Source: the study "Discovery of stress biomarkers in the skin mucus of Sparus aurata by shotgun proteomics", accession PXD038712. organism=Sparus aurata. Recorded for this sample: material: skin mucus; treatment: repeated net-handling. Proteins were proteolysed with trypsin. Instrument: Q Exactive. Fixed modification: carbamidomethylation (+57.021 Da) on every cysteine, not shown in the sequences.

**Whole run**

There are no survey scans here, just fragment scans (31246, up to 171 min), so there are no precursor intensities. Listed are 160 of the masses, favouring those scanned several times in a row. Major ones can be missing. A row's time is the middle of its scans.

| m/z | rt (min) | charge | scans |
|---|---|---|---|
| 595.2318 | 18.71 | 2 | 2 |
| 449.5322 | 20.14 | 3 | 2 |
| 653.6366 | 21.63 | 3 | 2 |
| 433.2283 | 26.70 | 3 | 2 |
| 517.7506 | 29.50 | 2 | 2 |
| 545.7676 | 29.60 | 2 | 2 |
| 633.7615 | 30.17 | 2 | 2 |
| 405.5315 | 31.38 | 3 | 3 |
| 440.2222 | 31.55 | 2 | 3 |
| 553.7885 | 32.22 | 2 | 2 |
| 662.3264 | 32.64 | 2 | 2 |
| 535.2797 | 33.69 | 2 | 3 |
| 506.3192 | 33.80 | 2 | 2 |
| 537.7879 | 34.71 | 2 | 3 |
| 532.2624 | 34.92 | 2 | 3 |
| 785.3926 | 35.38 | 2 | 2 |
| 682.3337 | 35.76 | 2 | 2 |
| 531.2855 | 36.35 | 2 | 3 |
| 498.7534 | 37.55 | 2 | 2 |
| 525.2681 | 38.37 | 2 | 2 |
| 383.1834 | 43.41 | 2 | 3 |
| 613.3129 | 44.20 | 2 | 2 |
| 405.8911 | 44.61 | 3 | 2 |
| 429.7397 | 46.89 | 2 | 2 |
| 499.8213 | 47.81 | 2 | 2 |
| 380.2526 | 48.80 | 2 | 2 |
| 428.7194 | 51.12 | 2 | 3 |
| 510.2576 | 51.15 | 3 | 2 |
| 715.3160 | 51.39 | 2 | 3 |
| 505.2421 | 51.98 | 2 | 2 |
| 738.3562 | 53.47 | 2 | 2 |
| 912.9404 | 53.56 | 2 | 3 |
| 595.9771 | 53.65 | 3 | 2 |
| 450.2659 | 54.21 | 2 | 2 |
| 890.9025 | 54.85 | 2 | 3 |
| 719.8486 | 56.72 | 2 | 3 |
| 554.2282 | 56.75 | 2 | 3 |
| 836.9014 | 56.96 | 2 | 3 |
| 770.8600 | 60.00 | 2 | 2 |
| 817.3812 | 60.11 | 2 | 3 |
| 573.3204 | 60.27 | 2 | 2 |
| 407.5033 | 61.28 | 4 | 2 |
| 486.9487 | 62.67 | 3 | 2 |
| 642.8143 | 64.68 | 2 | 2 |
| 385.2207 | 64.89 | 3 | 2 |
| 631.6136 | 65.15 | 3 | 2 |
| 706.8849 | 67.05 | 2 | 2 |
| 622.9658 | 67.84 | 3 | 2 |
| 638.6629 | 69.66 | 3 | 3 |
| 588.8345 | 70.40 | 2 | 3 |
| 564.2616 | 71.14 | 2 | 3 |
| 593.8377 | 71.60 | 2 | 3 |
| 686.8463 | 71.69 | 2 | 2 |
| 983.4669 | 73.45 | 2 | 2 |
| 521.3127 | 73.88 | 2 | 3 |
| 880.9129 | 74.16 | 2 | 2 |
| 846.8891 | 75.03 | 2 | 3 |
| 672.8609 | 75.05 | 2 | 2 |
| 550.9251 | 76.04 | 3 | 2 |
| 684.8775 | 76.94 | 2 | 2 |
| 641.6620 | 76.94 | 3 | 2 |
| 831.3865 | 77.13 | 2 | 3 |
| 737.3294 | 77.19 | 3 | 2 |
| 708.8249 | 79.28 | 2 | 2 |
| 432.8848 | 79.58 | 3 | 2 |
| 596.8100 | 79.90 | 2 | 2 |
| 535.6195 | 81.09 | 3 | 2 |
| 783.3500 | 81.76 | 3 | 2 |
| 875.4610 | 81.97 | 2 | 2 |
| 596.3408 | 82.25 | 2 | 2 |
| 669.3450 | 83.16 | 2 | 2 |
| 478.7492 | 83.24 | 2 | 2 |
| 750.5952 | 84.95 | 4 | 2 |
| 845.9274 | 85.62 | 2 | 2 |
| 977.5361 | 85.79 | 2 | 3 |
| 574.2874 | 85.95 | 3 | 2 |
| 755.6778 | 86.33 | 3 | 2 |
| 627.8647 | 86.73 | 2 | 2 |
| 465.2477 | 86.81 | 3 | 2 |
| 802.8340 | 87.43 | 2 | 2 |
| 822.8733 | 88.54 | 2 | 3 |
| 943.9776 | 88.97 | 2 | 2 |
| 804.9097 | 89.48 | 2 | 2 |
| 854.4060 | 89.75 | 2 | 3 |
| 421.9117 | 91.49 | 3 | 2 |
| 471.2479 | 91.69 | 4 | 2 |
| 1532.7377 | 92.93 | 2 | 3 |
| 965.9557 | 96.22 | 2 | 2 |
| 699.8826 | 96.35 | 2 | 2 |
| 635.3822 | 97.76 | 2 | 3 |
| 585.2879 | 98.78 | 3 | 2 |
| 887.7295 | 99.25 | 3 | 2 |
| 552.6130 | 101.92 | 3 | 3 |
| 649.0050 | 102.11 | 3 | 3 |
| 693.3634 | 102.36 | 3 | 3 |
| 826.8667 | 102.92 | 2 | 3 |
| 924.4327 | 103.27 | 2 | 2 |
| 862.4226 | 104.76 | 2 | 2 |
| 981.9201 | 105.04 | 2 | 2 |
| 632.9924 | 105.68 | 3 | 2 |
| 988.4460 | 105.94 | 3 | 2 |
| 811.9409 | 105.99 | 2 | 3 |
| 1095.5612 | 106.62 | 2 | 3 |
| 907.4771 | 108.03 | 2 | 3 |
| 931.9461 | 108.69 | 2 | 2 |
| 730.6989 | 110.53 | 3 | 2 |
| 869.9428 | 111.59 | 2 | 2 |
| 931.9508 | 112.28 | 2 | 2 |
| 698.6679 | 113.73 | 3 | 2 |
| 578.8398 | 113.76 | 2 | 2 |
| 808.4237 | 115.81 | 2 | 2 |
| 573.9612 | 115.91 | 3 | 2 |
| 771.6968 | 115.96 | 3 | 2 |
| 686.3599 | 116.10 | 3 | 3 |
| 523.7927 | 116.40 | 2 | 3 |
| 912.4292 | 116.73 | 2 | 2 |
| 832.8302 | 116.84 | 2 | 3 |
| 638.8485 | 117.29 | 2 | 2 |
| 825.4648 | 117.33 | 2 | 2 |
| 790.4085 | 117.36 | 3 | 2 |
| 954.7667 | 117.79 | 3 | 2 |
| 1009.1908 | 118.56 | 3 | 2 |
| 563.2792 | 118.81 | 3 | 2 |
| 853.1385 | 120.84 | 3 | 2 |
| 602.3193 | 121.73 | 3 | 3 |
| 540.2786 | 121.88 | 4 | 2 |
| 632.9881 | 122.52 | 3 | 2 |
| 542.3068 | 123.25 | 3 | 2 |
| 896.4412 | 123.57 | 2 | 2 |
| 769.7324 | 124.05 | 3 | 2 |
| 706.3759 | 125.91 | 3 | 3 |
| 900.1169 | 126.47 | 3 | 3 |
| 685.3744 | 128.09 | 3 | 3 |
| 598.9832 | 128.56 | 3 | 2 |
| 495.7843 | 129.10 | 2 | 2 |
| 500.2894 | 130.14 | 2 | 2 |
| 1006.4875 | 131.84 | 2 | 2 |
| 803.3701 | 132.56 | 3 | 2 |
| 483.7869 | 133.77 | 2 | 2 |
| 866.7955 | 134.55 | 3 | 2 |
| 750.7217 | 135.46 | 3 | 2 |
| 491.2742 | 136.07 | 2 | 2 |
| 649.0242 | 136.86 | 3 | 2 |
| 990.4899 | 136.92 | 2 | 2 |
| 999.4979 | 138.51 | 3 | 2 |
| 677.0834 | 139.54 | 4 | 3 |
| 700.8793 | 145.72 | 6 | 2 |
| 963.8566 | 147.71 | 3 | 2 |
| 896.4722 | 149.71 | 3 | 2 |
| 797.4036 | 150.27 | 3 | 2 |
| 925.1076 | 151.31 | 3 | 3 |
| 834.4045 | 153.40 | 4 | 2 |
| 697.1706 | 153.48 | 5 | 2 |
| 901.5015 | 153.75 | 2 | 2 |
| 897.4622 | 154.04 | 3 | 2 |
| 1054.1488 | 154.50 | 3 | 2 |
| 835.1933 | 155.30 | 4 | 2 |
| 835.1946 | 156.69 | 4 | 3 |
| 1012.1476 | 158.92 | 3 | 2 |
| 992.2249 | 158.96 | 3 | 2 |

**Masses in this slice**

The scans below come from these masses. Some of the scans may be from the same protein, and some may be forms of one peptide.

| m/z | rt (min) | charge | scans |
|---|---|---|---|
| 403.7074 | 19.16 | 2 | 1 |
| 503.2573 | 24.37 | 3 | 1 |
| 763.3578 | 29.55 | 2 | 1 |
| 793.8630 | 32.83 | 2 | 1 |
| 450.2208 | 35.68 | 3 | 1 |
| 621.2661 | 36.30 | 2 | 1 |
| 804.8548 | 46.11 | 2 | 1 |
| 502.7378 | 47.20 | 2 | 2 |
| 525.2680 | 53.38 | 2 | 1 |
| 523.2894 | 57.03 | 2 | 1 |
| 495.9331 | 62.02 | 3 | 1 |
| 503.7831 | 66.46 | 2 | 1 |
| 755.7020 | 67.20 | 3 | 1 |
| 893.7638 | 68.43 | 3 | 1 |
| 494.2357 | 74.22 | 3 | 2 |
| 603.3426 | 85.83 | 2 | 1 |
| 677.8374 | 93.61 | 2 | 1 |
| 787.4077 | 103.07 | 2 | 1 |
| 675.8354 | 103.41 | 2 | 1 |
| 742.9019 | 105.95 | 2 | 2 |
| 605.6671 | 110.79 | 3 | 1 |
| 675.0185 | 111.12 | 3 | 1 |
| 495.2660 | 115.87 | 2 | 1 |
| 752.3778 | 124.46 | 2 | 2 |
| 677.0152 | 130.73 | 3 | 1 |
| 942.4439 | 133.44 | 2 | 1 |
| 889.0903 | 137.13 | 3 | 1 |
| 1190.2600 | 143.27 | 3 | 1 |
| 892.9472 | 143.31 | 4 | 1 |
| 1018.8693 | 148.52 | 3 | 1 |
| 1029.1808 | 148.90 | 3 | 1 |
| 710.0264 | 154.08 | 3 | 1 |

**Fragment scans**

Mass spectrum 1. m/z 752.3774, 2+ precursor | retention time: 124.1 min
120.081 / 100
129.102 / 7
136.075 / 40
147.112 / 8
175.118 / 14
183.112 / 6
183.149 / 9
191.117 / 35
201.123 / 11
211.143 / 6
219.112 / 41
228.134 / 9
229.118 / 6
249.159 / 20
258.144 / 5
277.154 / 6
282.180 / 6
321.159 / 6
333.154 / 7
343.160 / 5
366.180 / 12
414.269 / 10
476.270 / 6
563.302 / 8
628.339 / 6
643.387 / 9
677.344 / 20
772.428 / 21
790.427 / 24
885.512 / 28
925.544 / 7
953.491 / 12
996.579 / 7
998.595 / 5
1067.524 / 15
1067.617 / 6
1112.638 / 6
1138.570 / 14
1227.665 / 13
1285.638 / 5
Putative peptide: FAFANYINSSLEK
Confidence: 99%
Runners-up: none
Peak annotations:
- 120.081: imm F
- 129.102: y1-H2O
- 136.075: imm Y
- 147.112: y1
- 183.112: internal-SL-H2O
- 191.117: a2
- 201.123: internal-SL
- 219.112: b2
- 228.134: internal-IN
- 249.159: internal-YI-CO
- 258.144: y2-H2O
- 277.154: internal-YI
- 333.154: internal-FAN
- 366.180: b3
- 476.270: y4
- 563.302: y5
- 677.344: y6
- 790.427: y7
- 953.491: y8
- 1067.524: y9
- 1138.570: y10
- 1285.638: y11

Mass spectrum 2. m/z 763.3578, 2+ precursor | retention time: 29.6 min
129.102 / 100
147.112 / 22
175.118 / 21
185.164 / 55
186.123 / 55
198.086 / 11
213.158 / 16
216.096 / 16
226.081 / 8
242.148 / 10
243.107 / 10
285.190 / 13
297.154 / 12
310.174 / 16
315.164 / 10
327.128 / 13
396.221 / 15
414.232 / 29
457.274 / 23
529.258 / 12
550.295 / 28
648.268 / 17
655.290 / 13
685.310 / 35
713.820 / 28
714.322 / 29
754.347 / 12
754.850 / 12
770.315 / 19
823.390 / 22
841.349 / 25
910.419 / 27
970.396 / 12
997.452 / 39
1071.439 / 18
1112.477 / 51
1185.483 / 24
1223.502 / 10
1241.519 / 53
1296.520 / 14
Putative peptide: VGKEDSSSADFVER
Confidence: 99%
Runners-up: none
Peak annotations:
- 129.102: a2
- 175.118: y1
- 186.123: internal-GK
- 285.190: b3
- 297.154: internal-GKE-H2O
- 315.164: internal-GKE
- 396.221: b4-H2O
- 414.232: b4
- 529.258: b5
- 550.295: y4
- 685.310: y12^2
- 713.820: y13^2
- 714.322: y13^2 M+1
- 754.347: precursor-H2O^2
- 754.850: precursor-H2O^2 M+1
- 823.390: y7
- 910.419: y8
- 997.452: y9
- 1112.477: y10
- 1223.502: y11-H2O
- 1241.519: y11

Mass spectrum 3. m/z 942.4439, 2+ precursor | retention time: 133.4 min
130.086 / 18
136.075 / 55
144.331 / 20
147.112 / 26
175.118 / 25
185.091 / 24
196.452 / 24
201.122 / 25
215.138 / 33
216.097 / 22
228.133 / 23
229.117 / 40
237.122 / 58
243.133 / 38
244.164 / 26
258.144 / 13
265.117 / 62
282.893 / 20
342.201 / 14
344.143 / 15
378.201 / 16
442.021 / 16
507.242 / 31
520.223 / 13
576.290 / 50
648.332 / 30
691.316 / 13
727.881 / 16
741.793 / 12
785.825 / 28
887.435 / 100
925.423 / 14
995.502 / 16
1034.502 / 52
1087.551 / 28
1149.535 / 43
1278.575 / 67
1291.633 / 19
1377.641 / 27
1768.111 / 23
Putative peptide: TYLEVEDFPVDLCQR
Confidence: 99%
Runners-up: none
Peak annotations:
- 136.075: imm Y
- 175.118: y1
- 201.122: internal-EV-CO
- 215.138: internal-LE-CO
- 229.117: internal-EV
- 237.122: a2
- 243.133: internal-LE
- 265.117: b2
- 342.201: internal-LEV
- 344.143: internal-VED
- 378.201: b3
- 507.242: b4
- 576.290: y4
- 691.316: y5
- 887.435: y7
- 1034.502: y8
- 1149.535: y9
- 1278.575: y10
- 1377.641: y11

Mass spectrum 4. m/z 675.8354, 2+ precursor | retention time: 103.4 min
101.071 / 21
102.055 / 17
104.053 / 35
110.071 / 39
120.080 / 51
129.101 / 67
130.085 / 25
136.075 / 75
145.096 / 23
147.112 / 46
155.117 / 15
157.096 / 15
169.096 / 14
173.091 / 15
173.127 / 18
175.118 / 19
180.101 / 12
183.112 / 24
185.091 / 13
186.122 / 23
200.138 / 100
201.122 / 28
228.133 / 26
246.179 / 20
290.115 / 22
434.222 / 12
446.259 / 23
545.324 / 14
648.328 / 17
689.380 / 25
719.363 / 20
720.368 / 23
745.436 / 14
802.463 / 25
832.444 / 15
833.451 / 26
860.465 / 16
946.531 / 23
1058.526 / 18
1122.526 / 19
Putative peptide: no peptide assigned

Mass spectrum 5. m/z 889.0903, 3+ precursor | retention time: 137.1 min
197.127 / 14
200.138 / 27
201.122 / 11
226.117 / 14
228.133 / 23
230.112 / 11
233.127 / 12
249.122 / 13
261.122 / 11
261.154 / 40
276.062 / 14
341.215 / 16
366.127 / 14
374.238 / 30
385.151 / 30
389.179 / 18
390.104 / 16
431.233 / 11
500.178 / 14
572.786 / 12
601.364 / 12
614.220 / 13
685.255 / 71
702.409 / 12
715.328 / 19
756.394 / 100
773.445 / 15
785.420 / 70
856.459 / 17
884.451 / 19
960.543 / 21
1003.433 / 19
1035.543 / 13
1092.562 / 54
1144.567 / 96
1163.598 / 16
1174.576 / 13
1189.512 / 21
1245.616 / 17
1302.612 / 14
Putative peptide: none found

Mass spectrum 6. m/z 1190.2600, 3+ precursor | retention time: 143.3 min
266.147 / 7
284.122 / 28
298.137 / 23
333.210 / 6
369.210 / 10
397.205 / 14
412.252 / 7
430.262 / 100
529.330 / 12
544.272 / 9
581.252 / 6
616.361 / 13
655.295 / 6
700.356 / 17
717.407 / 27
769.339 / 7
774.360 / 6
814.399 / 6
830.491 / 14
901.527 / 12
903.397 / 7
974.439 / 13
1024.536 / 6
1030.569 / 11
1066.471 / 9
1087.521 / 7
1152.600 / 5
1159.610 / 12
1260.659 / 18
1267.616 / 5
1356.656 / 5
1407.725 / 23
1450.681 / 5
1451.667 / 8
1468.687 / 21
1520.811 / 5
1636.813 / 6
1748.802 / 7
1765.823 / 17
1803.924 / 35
Putative peptide: AAGVSSNIGGPLQDSNPAEPADIFTEEAITSVPSVK
Confidence: 99%
Runners-up: none
Peak annotations:
- 284.122: internal-PAD
- 298.137: internal-PAE
- 333.210: y3
- 397.205: internal-PADI
- 412.252: y4-H2O
- 430.262: y4
- 529.330: y5
- 544.272: internal-PADIF
- 581.252: internal-PAEPAD
- 616.361: y6
- 655.295: internal-PLQDSN
- 700.356: b8
- 717.407: y7
- 814.399: b10
- 830.491: y8
- 901.527: y9
- 1024.536: b12
- 1030.569: y10
- 1152.600: b13
- 1159.610: y11
- 1260.659: y12
- 1267.616: b14
- 1407.725: y13
- 1450.681: b16-H2O
- 1451.667: b16-NH3
- 1468.687: b16
- 1520.811: y14
- 1748.802: b19-NH3
- 1765.823: b19
- 1803.924: y17

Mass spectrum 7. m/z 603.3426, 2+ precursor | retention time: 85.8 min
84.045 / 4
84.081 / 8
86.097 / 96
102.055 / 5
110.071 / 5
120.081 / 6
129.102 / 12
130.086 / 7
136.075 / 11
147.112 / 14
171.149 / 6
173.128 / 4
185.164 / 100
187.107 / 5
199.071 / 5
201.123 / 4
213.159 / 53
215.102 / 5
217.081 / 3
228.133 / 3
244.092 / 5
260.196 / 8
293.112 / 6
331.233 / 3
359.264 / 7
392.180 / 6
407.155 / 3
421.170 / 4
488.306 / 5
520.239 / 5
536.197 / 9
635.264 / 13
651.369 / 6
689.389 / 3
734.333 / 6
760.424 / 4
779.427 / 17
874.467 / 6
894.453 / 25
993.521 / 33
Putative peptide: LVVDGAYEVIK
Confidence: 99%
Runners-up: none
Peak annotations:
- 84.045: imm E-H2O
- 84.081: imm K-NH3
- 86.097: imm L/I
- 102.055: imm E
- 129.102: y1-H2O
- 130.086: y1-NH3
- 136.075: imm Y
- 147.112: y1
- 185.164: a2
- 187.107: internal-VD-CO
- 213.159: b2
- 215.102: internal-VD
- 244.092: internal-DGA
- 260.196: y2
- 293.112: internal-YE
- 359.264: y3
- 392.180: internal-YEV
- 407.155: internal-DGAY
- 421.170: internal-GAYE
- 488.306: y4
- 651.369: y5
- 779.427: y7
- 894.453: y8
- 993.521: y9

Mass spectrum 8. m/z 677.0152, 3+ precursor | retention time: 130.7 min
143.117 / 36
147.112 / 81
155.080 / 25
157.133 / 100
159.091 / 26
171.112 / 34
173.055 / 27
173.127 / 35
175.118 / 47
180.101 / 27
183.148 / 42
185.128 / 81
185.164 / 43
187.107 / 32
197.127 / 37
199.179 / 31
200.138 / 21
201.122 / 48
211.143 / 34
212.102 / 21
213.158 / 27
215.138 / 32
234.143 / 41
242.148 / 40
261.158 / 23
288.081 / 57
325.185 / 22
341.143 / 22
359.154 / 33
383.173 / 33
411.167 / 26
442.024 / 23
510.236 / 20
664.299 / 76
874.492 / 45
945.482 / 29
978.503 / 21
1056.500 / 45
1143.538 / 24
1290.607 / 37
Putative peptide: ALEAGIAIFSPHTSWDSVK
Confidence: 90%
Runners-up: none
Peak annotations:
- 147.112: y1
- 157.133: a2
- 159.091: imm W
- 185.128: b2
- 242.148: internal-AGI
- 1056.500: y9
- 1143.538: y10
- 1290.607: y11

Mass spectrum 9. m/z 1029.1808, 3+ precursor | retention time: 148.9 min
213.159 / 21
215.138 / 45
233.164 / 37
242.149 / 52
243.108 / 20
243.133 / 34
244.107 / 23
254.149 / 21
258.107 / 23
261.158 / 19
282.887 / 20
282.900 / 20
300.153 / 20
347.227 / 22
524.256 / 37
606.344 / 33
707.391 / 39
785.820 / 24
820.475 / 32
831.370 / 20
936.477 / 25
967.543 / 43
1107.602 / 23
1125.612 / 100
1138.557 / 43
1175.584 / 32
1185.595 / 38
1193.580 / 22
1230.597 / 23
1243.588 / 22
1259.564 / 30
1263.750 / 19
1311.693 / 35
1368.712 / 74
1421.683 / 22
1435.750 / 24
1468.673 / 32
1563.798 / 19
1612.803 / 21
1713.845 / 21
Putative peptide: GQGLENTMGQSGVITGWGWGTFLTSATSLK selected as M+1
Confidence: 90%
Runners-up: none
Peak annotations:
- 213.159: internal-VI
- 215.138: internal-IT
- 233.164: internal-FL-CO
- 243.108: b3
- 243.133: internal-LE
- 244.107: internal-GW
- 261.158: internal-FL
- 300.153: internal-GLE
- 347.227: y3
- 606.344: y6
- 707.391: y7
- 820.475: y8
- 831.370: b8
- 967.543: y9
- 1107.602: y11-H2O
- 1125.612: y11
- 1259.564: b13
- 1311.693: y12
- 1368.712: y13

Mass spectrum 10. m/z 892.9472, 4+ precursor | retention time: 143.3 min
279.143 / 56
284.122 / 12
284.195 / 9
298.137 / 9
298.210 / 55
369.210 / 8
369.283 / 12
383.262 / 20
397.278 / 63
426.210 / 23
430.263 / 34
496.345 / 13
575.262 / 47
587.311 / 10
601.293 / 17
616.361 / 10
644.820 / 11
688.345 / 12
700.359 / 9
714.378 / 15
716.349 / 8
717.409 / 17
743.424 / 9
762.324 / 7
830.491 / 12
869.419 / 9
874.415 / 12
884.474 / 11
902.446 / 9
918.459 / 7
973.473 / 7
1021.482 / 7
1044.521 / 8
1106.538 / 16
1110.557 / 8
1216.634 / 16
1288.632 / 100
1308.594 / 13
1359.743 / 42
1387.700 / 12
The same neutral mass as scan 6, in a different charge state and at about the same time. Recurring here: that scan's b8, y4, y6, y7 and y8.
Putative peptide: AAGVSSNIGGPLQDSNPAEPADIFTEEAITSVPSVK
Confidence: 60%
Runners-up: something unlisted - 40%
Peak annotations:
- 430.263: y4
- 616.361: y6
- 700.359: b8
- 717.409: y7
- 830.491: y8

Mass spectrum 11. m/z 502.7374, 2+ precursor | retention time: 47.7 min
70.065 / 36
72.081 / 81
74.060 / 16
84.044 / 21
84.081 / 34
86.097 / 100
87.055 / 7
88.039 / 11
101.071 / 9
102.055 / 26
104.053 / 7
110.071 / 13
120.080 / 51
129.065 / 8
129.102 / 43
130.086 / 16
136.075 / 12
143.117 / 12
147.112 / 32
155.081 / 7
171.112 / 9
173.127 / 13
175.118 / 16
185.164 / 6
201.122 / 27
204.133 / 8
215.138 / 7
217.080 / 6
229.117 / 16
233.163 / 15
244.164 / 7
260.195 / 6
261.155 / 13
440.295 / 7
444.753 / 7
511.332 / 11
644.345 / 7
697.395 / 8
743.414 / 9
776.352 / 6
Putative peptide: VEVDWDNK
Confidence: 90%
Runners-up: none
Peak annotations:
- 72.081: imm V
- 84.044: imm E-H2O
- 84.081: imm K-NH3
- 87.055: imm N
- 88.039: imm D
- 102.055: imm E
- 129.102: y1-H2O
- 130.086: y1-NH3
- 147.112: y1
- 201.122: a2
- 229.117: b2
- 261.155: y2
- 776.352: y6

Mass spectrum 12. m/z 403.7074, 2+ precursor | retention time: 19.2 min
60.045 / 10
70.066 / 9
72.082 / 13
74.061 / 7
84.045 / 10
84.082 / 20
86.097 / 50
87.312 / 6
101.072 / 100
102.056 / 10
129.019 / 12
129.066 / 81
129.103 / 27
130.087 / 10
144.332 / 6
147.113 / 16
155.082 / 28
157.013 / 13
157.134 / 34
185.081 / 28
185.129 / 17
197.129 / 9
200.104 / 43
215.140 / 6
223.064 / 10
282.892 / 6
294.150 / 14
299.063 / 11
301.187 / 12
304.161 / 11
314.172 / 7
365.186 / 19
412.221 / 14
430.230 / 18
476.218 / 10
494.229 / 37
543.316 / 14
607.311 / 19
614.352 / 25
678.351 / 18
Putative peptide: GAALEAM(+15.99)K
Confidence: 99%
Runners-up: none
Peak annotations:
- 84.045: imm E-H2O
- 84.082: imm K-NH3
- 86.097: imm L/I
- 101.072: a2
- 102.056: imm E
- 129.066: b2
- 129.103: y1-H2O
- 130.087: y1-NH3
- 147.113: y1
- 157.134: internal-AL-CO
- 185.129: internal-AL
- 200.104: b3
- 294.150: y2
- 301.187: y3-CH4SO
- 304.161: y5^2
- 314.172: internal-ALE
- 365.186: y3
- 430.230: y4-CH4SO
- 476.218: y4-H2O
- 494.229: y4
- 543.316: y5-CH4SO
- 607.311: y5
- 614.352: y6-CH4SO
- 678.351: y6

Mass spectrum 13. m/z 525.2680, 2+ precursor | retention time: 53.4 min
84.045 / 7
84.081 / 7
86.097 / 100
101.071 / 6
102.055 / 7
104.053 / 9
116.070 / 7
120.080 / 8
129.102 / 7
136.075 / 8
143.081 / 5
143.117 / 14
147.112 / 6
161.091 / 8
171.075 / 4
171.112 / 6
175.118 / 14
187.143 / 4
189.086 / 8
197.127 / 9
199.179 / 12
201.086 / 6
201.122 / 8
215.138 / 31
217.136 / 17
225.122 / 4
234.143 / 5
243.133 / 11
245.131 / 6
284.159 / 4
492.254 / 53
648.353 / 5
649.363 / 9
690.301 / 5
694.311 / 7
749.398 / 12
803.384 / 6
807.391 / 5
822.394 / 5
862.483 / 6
Putative peptide: ELLSDPGYR
Confidence: 99%
Runners-up: none
Peak annotations:
- 84.045: imm E-H2O
- 86.097: imm L/I
- 102.055: a1
- 136.075: imm Y
- 175.118: y1
- 201.122: internal-LS
- 215.138: a2
- 225.122: b2-H2O
- 243.133: b2
- 492.254: y4
- 694.311: y6
- 807.391: y7

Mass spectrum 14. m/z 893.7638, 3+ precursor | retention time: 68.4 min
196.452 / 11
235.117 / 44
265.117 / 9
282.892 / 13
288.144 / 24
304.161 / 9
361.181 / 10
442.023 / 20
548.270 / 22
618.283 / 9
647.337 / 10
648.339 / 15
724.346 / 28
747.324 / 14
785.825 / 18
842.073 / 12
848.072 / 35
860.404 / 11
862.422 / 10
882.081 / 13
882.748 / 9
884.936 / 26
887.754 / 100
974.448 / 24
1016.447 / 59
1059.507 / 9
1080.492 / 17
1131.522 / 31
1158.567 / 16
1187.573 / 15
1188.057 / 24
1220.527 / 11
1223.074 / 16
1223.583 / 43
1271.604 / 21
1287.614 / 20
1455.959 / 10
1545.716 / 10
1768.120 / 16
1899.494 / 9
Putative peptide: HPALTKPENEDWNLQSETREER
Confidence: 90%
Runners-up: none
Peak annotations:
- 235.117: b2
- 288.144: b3-H2O
- 304.161: y2
- 724.346: y11^2
- 848.072: y21^3
- 887.754: precursor-H2O^3
- 1016.447: y16^2
- 1080.492: y17^2
- 1223.074: y20^2
- 1223.583: y20^2 M+1
- 1271.604: y21^2

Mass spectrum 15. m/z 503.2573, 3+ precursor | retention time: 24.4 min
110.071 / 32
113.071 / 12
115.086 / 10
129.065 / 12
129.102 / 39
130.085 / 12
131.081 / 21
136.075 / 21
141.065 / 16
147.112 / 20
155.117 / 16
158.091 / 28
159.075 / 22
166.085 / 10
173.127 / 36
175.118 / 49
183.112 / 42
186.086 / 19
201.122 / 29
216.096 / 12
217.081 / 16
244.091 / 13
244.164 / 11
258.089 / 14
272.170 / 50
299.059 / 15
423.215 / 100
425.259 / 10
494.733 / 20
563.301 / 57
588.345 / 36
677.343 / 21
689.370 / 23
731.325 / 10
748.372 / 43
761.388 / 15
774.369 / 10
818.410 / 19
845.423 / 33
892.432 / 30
Putative peptide: LSSSLQSQNPGHPR
Confidence: 90%
Runners-up: none
Peak annotations:
- 110.071: imm H
- 158.091: y1-NH3
- 173.127: a2
- 175.118: y1
- 183.112: b2-H2O
- 201.122: b2
- 272.170: y2
- 563.301: y5
- 677.343: y6
- 892.432: y8

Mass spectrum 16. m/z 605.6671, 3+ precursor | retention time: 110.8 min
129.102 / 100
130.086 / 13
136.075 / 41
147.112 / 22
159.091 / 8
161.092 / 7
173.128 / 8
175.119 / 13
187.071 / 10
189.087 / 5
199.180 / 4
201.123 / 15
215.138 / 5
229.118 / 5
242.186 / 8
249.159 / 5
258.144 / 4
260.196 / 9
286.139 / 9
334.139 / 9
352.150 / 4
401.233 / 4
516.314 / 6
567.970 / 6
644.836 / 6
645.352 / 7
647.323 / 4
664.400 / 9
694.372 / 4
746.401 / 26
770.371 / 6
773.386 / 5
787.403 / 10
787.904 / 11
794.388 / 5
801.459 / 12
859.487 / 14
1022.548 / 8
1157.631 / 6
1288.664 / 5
Putative peptide: LKGEVMDLQHGSLFLK
Confidence: 99%
Runners-up: none
Peak annotations:
- 129.102: y1-H2O
- 130.086: y1-NH3
- 147.112: y1
- 242.186: b2
- 258.144: internal-GSL
- 260.196: y2
- 286.139: internal-GEV
- 401.233: y7^2
- 567.970: y15^3
- 644.836: y11^2
- 664.400: y6
- 694.372: y12^2
- 773.386: b7
- 787.403: y14^2
- 787.904: y14^2 M+1
- 801.459: y7
- 1157.631: y10
- 1288.664: y11
Likely co-fragmented peptide: TSYLTELIDR, charge 2, m/z 605.82; its peaks: y1 175.119, b2 189.087, b3 352.150, y4 516.314, y5 645.352, y6 746.401, y7 859.487, y8 1022.548

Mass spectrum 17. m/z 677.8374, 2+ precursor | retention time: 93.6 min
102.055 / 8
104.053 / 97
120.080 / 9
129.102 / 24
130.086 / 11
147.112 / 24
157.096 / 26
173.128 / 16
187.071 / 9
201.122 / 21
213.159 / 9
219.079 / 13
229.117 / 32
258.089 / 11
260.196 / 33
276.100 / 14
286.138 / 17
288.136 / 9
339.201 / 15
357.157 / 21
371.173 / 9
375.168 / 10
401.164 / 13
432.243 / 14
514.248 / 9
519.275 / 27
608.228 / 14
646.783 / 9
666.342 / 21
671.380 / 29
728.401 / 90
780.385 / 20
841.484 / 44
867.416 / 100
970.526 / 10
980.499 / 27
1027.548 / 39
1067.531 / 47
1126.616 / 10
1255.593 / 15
Putative peptide: VGMSISNFSGDIK
Confidence: 99%
Runners-up: none
Peak annotations:
- 104.053: imm M
- 120.080: imm F
- 129.102: a2
- 130.086: y1-NH3
- 147.112: y1
- 157.096: b2
- 173.128: internal-SI-CO
- 201.122: internal-SI
- 219.079: internal-MS
- 258.089: internal-GMS-H2O
- 260.196: y2
- 276.100: internal-GMS
- 286.138: internal-GDI
- 288.136: b3
- 357.157: b4-H2O
- 375.168: b4
- 432.243: y4
- 519.275: y5
- 666.342: y6
- 780.385: y7
- 867.416: y8
- 980.499: y9
- 1067.531: y10
- 1255.593: y12
Likely co-fragmented peptide: IDVGEIGPQALSR, charge 2, m/z 677.87; its peaks: b2 229.117, b5 514.248, y6 671.380, y7 728.401, y8 841.484, y9 970.526, y10 1027.548, y11 1126.616

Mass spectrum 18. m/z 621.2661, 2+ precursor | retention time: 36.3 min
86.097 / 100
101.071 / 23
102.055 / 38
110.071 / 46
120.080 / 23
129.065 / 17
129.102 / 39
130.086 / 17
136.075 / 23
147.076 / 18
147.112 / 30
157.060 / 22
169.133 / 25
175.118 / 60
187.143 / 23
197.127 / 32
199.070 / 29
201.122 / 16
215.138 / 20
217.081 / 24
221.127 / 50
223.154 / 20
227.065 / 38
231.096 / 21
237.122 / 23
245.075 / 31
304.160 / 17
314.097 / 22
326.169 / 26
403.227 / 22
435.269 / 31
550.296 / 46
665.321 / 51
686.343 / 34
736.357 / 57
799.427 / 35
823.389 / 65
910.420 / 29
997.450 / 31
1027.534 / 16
Compared with scan 2, this peptide measures about 284.18 Da lighter. Shared peaks include scan 2's y1, y4, y7, y8 and y9. Shifted by that mass: that scan's b5 to 245.075 (b2 here).
Putative peptide: EDSSSADFVER
Confidence: 99%
Runners-up: none
Peak annotations:
- 102.055: a1
- 120.080: imm F
- 175.118: y1
- 217.081: a2
- 227.065: b2-H2O
- 245.075: b2
- 304.160: y2
- 314.097: b3-H2O
- 403.227: y3
- 550.296: y4
- 665.321: y5
- 736.357: y6
- 823.389: y7
- 910.420: y8
- 997.450: y9

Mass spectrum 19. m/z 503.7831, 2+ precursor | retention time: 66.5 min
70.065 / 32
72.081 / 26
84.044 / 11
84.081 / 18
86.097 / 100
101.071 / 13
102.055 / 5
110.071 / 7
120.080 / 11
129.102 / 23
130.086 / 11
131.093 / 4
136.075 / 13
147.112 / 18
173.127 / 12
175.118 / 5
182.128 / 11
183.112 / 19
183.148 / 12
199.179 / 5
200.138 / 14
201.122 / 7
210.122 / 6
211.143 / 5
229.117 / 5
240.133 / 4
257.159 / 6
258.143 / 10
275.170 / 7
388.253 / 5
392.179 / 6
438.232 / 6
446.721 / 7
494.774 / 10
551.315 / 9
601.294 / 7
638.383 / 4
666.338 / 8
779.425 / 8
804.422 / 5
Putative peptide: QVLDYLQK
Confidence: 99%
Runners-up: none
Peak annotations:
- 72.081: imm V
- 84.044: imm Q-NH3
- 84.081: imm K-NH3
- 86.097: imm L/I
- 101.071: a1
- 129.102: y1-H2O
- 130.086: y1-NH3
- 136.075: imm Y
- 147.112: y1
- 200.138: a2
- 201.122: internal-LD-CO
- 210.122: b2-H2O
- 229.117: internal-LD
- 257.159: y2-H2O
- 258.143: y2-NH3
- 275.170: y2
- 388.253: y3
- 392.179: internal-LDY
- 438.232: b4-H2O
- 494.774: precursor-H2O^2
- 551.315: y4
- 601.294: b5-H2O
- 666.338: y5
- 779.425: y6

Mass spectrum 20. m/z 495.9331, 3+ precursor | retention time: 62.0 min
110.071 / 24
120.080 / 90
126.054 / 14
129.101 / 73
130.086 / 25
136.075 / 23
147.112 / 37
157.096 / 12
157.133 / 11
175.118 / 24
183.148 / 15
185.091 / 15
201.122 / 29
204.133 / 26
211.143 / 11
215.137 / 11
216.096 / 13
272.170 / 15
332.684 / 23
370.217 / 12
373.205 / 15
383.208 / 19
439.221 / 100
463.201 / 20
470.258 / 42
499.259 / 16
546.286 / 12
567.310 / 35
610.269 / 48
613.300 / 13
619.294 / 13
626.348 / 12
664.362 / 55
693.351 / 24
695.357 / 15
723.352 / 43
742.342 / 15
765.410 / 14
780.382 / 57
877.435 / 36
Putative peptide: HGPNGFIVPPPPEK
Confidence: 99%
Runners-up: none
Peak annotations:
- 110.071: imm H
- 120.080: imm F
- 129.101: y1-H2O
- 130.086: y1-NH3
- 147.112: y1
- 332.684: y6^2
- 373.205: y3
- 463.201: b5
- 470.258: y4
- 567.310: y5
- 610.269: b6
- 664.362: y6
- 695.357: a7
- 723.352: b7

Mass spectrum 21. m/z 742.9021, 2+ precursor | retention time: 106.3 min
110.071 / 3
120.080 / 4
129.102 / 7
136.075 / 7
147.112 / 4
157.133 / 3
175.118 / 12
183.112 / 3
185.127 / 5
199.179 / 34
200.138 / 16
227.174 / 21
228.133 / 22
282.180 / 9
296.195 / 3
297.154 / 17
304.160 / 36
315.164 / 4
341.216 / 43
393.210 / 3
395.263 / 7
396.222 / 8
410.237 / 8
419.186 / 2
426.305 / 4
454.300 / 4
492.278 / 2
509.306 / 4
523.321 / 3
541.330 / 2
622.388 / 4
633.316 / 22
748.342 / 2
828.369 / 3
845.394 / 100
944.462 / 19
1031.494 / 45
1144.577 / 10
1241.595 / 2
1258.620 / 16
Putative peptide: LINLSVPDTIDER
Confidence: 99%
Runners-up: none
Peak annotations:
- 175.118: y1
- 199.179: a2
- 200.138: internal-IN-CO
- 227.174: b2
- 228.133: internal-IN
- 297.154: internal-NLS-H2O
- 304.160: y2
- 315.164: internal-NLS
- 341.216: b3
- 419.186: y3
- 426.305: a4
- 454.300: b4
- 523.321: b5-H2O
- 541.330: b5
- 622.388: b6-H2O
- 633.316: y5
- 748.342: y6
- 828.369: y7-NH3
- 845.394: y7
- 944.462: y8
- 1031.494: y9
- 1144.577: y10
- 1241.595: y11-NH3
- 1258.620: y11

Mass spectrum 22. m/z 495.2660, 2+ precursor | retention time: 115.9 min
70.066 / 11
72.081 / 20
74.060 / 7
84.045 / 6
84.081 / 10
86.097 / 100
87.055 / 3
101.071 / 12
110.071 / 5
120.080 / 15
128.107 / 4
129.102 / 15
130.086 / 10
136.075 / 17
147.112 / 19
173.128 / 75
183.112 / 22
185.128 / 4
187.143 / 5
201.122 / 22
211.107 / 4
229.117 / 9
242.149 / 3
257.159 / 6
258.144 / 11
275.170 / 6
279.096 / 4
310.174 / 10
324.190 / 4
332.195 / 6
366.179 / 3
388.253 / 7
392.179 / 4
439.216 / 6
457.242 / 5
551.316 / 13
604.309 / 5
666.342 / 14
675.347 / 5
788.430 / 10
Against scan 19, the neutral mass is about 17.03 Da lighter. The peaks in common include that scan's y1, y2, y3, y4 and y5.
Putative peptide: (-17.03)-QVLDYLQK
Confidence: 90%
Runners-up: none
Peak annotations:
- 72.081: imm V
- 84.045: a1
- 84.081: imm K-NH3
- 86.097: imm L/I
- 101.071: imm Q
- 129.102: y1-H2O
- 130.086: y1-NH3
- 136.075: imm Y
- 147.112: y1
- 183.112: a2
- 201.122: internal-LD-CO
- 211.107: b2
- 229.117: internal-LD
- 242.149: internal-LQ
- 257.159: y2-H2O
- 258.144: y2-NH3
- 275.170: y2
- 279.096: internal-DY
- 324.190: b3
- 388.253: y3
- 392.179: internal-LDY
- 439.216: b4
- 551.316: y4
- 666.342: y5

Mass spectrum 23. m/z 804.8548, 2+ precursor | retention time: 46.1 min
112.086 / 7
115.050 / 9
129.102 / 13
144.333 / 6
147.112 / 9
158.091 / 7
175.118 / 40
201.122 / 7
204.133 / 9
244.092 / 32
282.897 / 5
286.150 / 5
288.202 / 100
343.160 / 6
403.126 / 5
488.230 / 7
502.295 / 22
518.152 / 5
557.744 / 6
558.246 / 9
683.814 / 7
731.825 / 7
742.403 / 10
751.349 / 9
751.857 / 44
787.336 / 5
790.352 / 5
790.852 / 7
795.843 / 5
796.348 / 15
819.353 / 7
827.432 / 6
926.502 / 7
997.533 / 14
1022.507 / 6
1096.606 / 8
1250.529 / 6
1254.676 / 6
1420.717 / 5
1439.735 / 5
Putative peptide: no peptide assigned

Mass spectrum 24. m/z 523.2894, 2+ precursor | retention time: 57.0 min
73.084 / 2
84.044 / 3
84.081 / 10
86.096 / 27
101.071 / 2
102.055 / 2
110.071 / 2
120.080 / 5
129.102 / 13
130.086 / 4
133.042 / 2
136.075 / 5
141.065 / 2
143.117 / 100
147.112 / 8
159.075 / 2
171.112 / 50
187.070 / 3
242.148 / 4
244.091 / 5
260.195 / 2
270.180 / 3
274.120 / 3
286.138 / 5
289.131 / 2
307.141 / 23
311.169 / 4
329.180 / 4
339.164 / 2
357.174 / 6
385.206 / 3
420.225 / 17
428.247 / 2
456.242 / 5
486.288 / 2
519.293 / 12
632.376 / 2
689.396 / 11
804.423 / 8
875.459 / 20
Putative peptide: AVADGIVLCK
Confidence: 99%
Runners-up: none
Peak annotations:
- 84.081: imm K-NH3
- 86.096: imm L/I
- 129.102: y1-H2O
- 130.086: y1-NH3
- 133.042: imm C(cam)
- 143.117: a2
- 147.112: y1
- 159.075: internal-AD-CO
- 171.112: b2
- 187.070: internal-AD
- 242.148: b3
- 244.091: internal-ADG
- 270.180: internal-GIV
- 274.120: internal-LC
- 286.138: internal-VAD
- 289.131: y2-H2O
- 307.141: y2
- 329.180: a4
- 339.164: b4-H2O
- 357.174: b4
- 385.206: internal-DGIV
- 420.225: y3
- 519.293: y4
- 632.376: y5
- 689.396: y6
- 804.423: y7
- 875.459: y8

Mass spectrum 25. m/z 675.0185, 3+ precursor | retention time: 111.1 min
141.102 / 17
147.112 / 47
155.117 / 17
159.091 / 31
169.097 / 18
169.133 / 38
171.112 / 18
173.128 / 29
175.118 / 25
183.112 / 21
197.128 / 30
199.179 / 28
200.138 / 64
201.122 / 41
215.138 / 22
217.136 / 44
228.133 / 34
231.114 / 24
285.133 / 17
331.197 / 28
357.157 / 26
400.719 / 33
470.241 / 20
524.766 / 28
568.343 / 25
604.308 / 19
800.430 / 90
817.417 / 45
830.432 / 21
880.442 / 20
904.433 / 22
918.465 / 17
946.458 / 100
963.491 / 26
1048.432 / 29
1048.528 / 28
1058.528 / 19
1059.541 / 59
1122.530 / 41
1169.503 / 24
Putative peptide: unknown
Several fragments fit a peptide of similar m/z: RPVTFTDEIYPVCLPSK, charge 3, m/z 674.68; its peaks: y1 147.112, y3 331.197, y5 604.308, y7 800.430, b7 817.417, b8 946.458, y8 963.491, b9 1059.541

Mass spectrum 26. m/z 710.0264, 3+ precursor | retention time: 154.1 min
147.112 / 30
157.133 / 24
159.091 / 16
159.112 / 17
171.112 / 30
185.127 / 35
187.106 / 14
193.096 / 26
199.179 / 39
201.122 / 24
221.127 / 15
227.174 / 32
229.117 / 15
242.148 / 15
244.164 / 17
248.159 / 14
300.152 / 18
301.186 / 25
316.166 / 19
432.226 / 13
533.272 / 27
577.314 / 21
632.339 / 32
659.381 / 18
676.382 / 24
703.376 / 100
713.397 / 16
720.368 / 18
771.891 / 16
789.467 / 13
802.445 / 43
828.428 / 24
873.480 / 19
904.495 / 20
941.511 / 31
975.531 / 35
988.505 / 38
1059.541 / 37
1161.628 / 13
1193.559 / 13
Putative peptide: GYTSWAIGMSVADLVESITK
Confidence: 90%
Runners-up: none
Peak annotations:
- 147.112: y1
- 159.091: imm W
- 193.096: a2
- 242.148: internal-AIG
- 248.159: y2
- 300.152: internal-ADL
- 577.314: y5
- 676.382: y6
- 789.467: y7
- 904.495: y8
- 975.531: y9
- 1161.628: y11

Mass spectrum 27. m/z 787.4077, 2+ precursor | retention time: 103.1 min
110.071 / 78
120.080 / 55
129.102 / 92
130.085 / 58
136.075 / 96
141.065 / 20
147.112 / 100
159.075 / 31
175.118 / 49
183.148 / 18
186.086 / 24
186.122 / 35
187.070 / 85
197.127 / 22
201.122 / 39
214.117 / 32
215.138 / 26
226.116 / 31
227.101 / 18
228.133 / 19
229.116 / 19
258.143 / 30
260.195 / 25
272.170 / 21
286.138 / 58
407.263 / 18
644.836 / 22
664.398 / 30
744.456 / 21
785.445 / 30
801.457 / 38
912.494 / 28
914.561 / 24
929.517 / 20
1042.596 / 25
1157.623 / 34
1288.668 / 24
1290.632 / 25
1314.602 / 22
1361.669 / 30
Relative to scan 16, this peptide measures about 241.18 Da lighter. The peaks in common include scan 16's y1, y2, y6, y7, y10, y11 and y11^2.
Putative peptide: GEVMDLQHGSLFLK
Confidence: 99%
Runners-up: none
Peak annotations:
- 110.071: imm H
- 120.080: imm F
- 129.102: y1-H2O
- 130.085: y1-NH3
- 147.112: y1
- 159.075: a2
- 187.070: b2
- 201.122: internal-SL
- 229.116: internal-EV
- 258.143: a3
- 260.195: y2
- 286.138: b3
- 407.263: y3
- 644.836: y11^2
- 664.398: y6
- 801.457: y7
- 912.494: y8-NH3
- 929.517: y8
- 1042.596: y9
- 1157.623: y10
- 1288.668: y11
- 1314.602: b12

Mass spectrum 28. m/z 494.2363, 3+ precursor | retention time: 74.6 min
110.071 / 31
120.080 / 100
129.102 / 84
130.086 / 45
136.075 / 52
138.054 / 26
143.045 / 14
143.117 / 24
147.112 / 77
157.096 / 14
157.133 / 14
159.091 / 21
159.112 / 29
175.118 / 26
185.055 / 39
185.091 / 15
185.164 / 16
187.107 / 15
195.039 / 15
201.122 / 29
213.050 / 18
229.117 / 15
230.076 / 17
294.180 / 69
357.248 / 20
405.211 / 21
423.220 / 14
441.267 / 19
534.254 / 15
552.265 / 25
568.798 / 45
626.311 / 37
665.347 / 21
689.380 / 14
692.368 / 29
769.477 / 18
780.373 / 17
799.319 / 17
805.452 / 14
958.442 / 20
Putative peptide: DNDSRIDLEEFK
Confidence: 99%
Runners-up: none
Peak annotations:
- 120.080: imm F
- 129.102: y1-H2O
- 130.086: y1-NH3
- 147.112: y1
- 201.122: internal-ID-CO
- 213.050: b2-NH3
- 229.117: internal-ID
- 230.076: b2
- 294.180: y2
- 405.211: y3-H2O
- 423.220: y3
- 534.254: y4-H2O
- 552.265: y4
- 568.798: y9^2
- 626.311: y10^2
- 665.347: y5
- 780.373: y6
- 799.319: b7-NH3

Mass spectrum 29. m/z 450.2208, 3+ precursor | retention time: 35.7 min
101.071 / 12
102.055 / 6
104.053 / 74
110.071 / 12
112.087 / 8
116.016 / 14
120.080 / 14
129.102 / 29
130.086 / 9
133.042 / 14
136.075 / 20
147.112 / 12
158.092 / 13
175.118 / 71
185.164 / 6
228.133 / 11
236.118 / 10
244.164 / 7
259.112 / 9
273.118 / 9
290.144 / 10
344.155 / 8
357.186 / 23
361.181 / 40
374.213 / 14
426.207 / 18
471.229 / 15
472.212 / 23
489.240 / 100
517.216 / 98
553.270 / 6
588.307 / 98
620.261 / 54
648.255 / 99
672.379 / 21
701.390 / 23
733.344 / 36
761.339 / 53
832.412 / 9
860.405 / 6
Putative peptide: RAECMLVQADR
Confidence: 99%
Runners-up: none
Peak annotations:
- 101.071: imm Q
- 102.055: imm E
- 104.053: imm M
- 112.087: imm R-NH3
- 133.042: imm C(cam)
- 158.092: y1-NH3
- 175.118: y1
- 228.133: internal-VQ
- 236.118: y4-H2O^2
- 259.112: b4^2
- 273.118: y2-NH3
- 290.144: y2
- 344.155: y3-NH3
- 357.186: b3
- 361.181: y3
- 471.229: y4-H2O
- 472.212: y4-NH3
- 489.240: y4
- 517.216: b4
- 588.307: y5
- 620.261: a5
- 648.255: b5
- 701.390: y6
- 733.344: a6
- 761.339: b6
- 832.412: a7
- 860.405: b7

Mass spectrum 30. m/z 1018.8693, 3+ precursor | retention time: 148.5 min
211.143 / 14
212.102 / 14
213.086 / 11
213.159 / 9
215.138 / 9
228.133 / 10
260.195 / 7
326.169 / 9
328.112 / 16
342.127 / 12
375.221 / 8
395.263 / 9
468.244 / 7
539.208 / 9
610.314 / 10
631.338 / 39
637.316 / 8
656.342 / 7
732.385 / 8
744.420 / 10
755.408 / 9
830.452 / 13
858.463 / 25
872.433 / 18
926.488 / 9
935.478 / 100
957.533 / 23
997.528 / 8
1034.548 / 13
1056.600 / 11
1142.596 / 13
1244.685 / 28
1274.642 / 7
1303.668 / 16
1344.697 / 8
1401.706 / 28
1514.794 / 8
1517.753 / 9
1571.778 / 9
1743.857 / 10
Putative peptide: TIQENLNLALNSASAIGCQVVNIGAQDLK
Confidence: 90%
Runners-up: none
Peak annotations:
- 215.138: b2
- 260.195: y2
- 326.169: b3-NH3
- 375.221: y3
- 631.338: y6
- 744.420: y7
- 858.463: y8
- 926.488: b8
- 957.533: y9
- 997.528: b9
- 1056.600: y10
- 1344.697: y12
- 1401.706: y13
- 1514.794: y14

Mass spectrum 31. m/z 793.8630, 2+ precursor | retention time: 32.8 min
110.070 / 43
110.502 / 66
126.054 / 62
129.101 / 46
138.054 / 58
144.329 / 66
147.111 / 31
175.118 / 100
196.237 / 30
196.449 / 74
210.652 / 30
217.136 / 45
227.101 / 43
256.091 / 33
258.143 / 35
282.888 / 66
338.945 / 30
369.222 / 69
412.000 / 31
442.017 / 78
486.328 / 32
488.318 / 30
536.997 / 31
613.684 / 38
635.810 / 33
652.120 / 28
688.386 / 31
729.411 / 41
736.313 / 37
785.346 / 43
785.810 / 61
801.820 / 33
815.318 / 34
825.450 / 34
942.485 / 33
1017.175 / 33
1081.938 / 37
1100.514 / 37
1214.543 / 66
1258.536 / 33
Putative peptide: GDTVNDCHAEIISR
Confidence: 90%
Runners-up: none
Peak annotations:
- 110.070: imm H
- 175.118: y1
- 256.091: b3-H2O
- 488.318: y4
- 688.386: y6
- 785.346: precursor-NH3^2
- 825.450: y7
- 1100.514: y9
- 1214.543: y10

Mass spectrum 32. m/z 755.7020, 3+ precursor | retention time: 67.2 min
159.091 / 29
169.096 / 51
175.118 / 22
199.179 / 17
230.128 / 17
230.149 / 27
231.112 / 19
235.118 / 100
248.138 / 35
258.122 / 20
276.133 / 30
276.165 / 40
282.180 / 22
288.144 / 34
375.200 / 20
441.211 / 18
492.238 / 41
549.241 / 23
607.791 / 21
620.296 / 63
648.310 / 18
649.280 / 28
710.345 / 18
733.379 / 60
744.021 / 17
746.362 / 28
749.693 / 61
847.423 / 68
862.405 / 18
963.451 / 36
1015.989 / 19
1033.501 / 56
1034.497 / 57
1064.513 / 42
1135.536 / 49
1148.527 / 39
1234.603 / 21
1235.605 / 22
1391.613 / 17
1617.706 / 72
Against scan 14, this peptide measures about 414.19 Da lighter. The peaks in common include that scan's b2. Moved by the same mass, divided by the ion's charge: scan 14's y20^2 to 1015.989 (y17^2 here), y21^2 to 1064.513 (y18^2 here).
Putative peptide: HPALTKPENEDWNLQSETR
Confidence: 99%
Runners-up: none
Peak annotations:
- 159.091: imm W
- 169.096: internal-PA
- 175.118: y1
- 230.149: internal-TK
- 235.118: b2
- 276.165: y2
- 282.180: internal-PAL
- 288.144: b3-H2O
- 492.238: y4
- 607.791: b11-H2O^2
- 620.296: y5
- 733.379: y6
- 749.693: precursor-H2O^3
- 847.423: y7
- 1015.989: y17^2
- 1033.501: y8
- 1034.497: y8 M+1
- 1064.513: y18^2
- 1148.527: y9
- 1391.613: y11
- 1617.706: y13

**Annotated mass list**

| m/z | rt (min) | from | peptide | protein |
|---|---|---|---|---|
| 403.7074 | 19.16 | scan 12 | GAALEAM(+15.99)K | STIP1 |
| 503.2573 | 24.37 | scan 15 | LSSSLQSQNPGHPR | SRP72 |
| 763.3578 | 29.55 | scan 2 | VGKEDSSSADFVER | SNX1 |
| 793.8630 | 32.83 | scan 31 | GDTVNDCHAEIISR | adar |
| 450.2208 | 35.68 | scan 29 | RAECMLVQADR | Plastin-3 (A0A671WPF7) |
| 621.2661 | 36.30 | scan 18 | EDSSSADFVER | SNX1 |
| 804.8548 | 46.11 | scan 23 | unlabelled | - |
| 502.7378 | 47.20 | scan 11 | VEVDWDNK | Plastin-3 (A0A671WPF7) |
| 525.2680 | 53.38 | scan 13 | ELLSDPGYR | STIP1 |
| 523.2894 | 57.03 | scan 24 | AVADGIVLCK | Plastin-3 (A0A671WPF7) |
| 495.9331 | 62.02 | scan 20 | HGPNGFIVPPPPEK | SNX1 |
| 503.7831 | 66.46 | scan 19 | QVLDYLQK | CNDP2 |
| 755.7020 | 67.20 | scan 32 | HPALTKPENEDWNLQSETR | Plastin-3 (A0A671WPF7) |
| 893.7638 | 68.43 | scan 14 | HPALTKPENEDWNLQSETREER | Plastin-3 (A0A671WPF7) |
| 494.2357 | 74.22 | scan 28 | DNDSRIDLEEFK | Plastin-3 (A0A671WPF7) |
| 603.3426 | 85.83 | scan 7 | LVVDGAYEVIK | LDHA |
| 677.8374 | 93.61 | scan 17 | VGMSISNFSGDIK | Plastin-3 (A0A671WPF7) |
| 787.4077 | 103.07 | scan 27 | GEVMDLQHGSLFLK | LDHA |
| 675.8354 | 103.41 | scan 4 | unlabelled | - |
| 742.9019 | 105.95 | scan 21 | LINLSVPDTIDER | Plastin-3 (A0A671WPF7) |
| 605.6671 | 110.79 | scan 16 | LKGEVMDLQHGSLFLK | LDHA |
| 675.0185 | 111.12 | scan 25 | unlabelled | - |
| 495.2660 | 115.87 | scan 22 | (-17.03)-QVLDYLQK | CNDP2 |
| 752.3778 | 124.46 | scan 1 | FAFANYINSSLEK | Plastin-3 (A0A671WPF7) |
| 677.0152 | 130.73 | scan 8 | ALEAGIAIFSPHTSWDSVK | nif3l1 |
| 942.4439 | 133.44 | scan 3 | TYLEVEDFPVDLCQR | DGKA |
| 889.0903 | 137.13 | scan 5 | unlabelled | - |
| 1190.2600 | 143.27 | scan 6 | AAGVSSNIGGPLQDSNPAEPADIFTEEAITSVPSVK | SNX1 |
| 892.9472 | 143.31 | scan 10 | AAGVSSNIGGPLQDSNPAEPADIFTEEAITSVPSVK (uncertain) | SNX1, if the peptide is right |
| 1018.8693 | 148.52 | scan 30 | TIQENLNLALNSASAIGCQVVNIGAQDLK | Plastin-3 (A0A671WPF7) |
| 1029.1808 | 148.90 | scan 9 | GQGLENTMGQSGVITGWGWGTFLTSATSLK selected as M+1 | Haptoglobin (A0A1Z1ED51) |
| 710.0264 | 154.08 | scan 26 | GYTSWAIGMSVADLVESITK | LDHA |

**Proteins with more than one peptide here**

- Scans 1, 11, 14, 17, 21, 24, 28, 29, 30 and 32: 10 peptides of Plastin-3 (LOC115568982, A0A671WPF7). These scans cover residues 45-56, 105-117, 137-159, 170-198, 262-274, 320-330, 361-382 and 419-426 of its 612 residues.
- Scans 2, 6, 18 and 20: 4 peptides of Sorting nexin-1 (SNX1, A0A671VPE9). These scans cover residues 316-351, 490-503 and 513-526 of its 811 residues. Scan 10 may belong here too.
- Scans 7, 16, 26 and 27: 4 peptides of L-lactate dehydrogenase (LDHA, A0A671XTK9). These scans cover residues 83-98, 258-268 and 271-290 of its 357 residues.
- Scans 12 and 13: 2 peptides of Stress-induced-phosphoprotein 1 (STIP1, A0A671U2K8). These scans cover residues 173-181 and 462-469 of its 570 residues.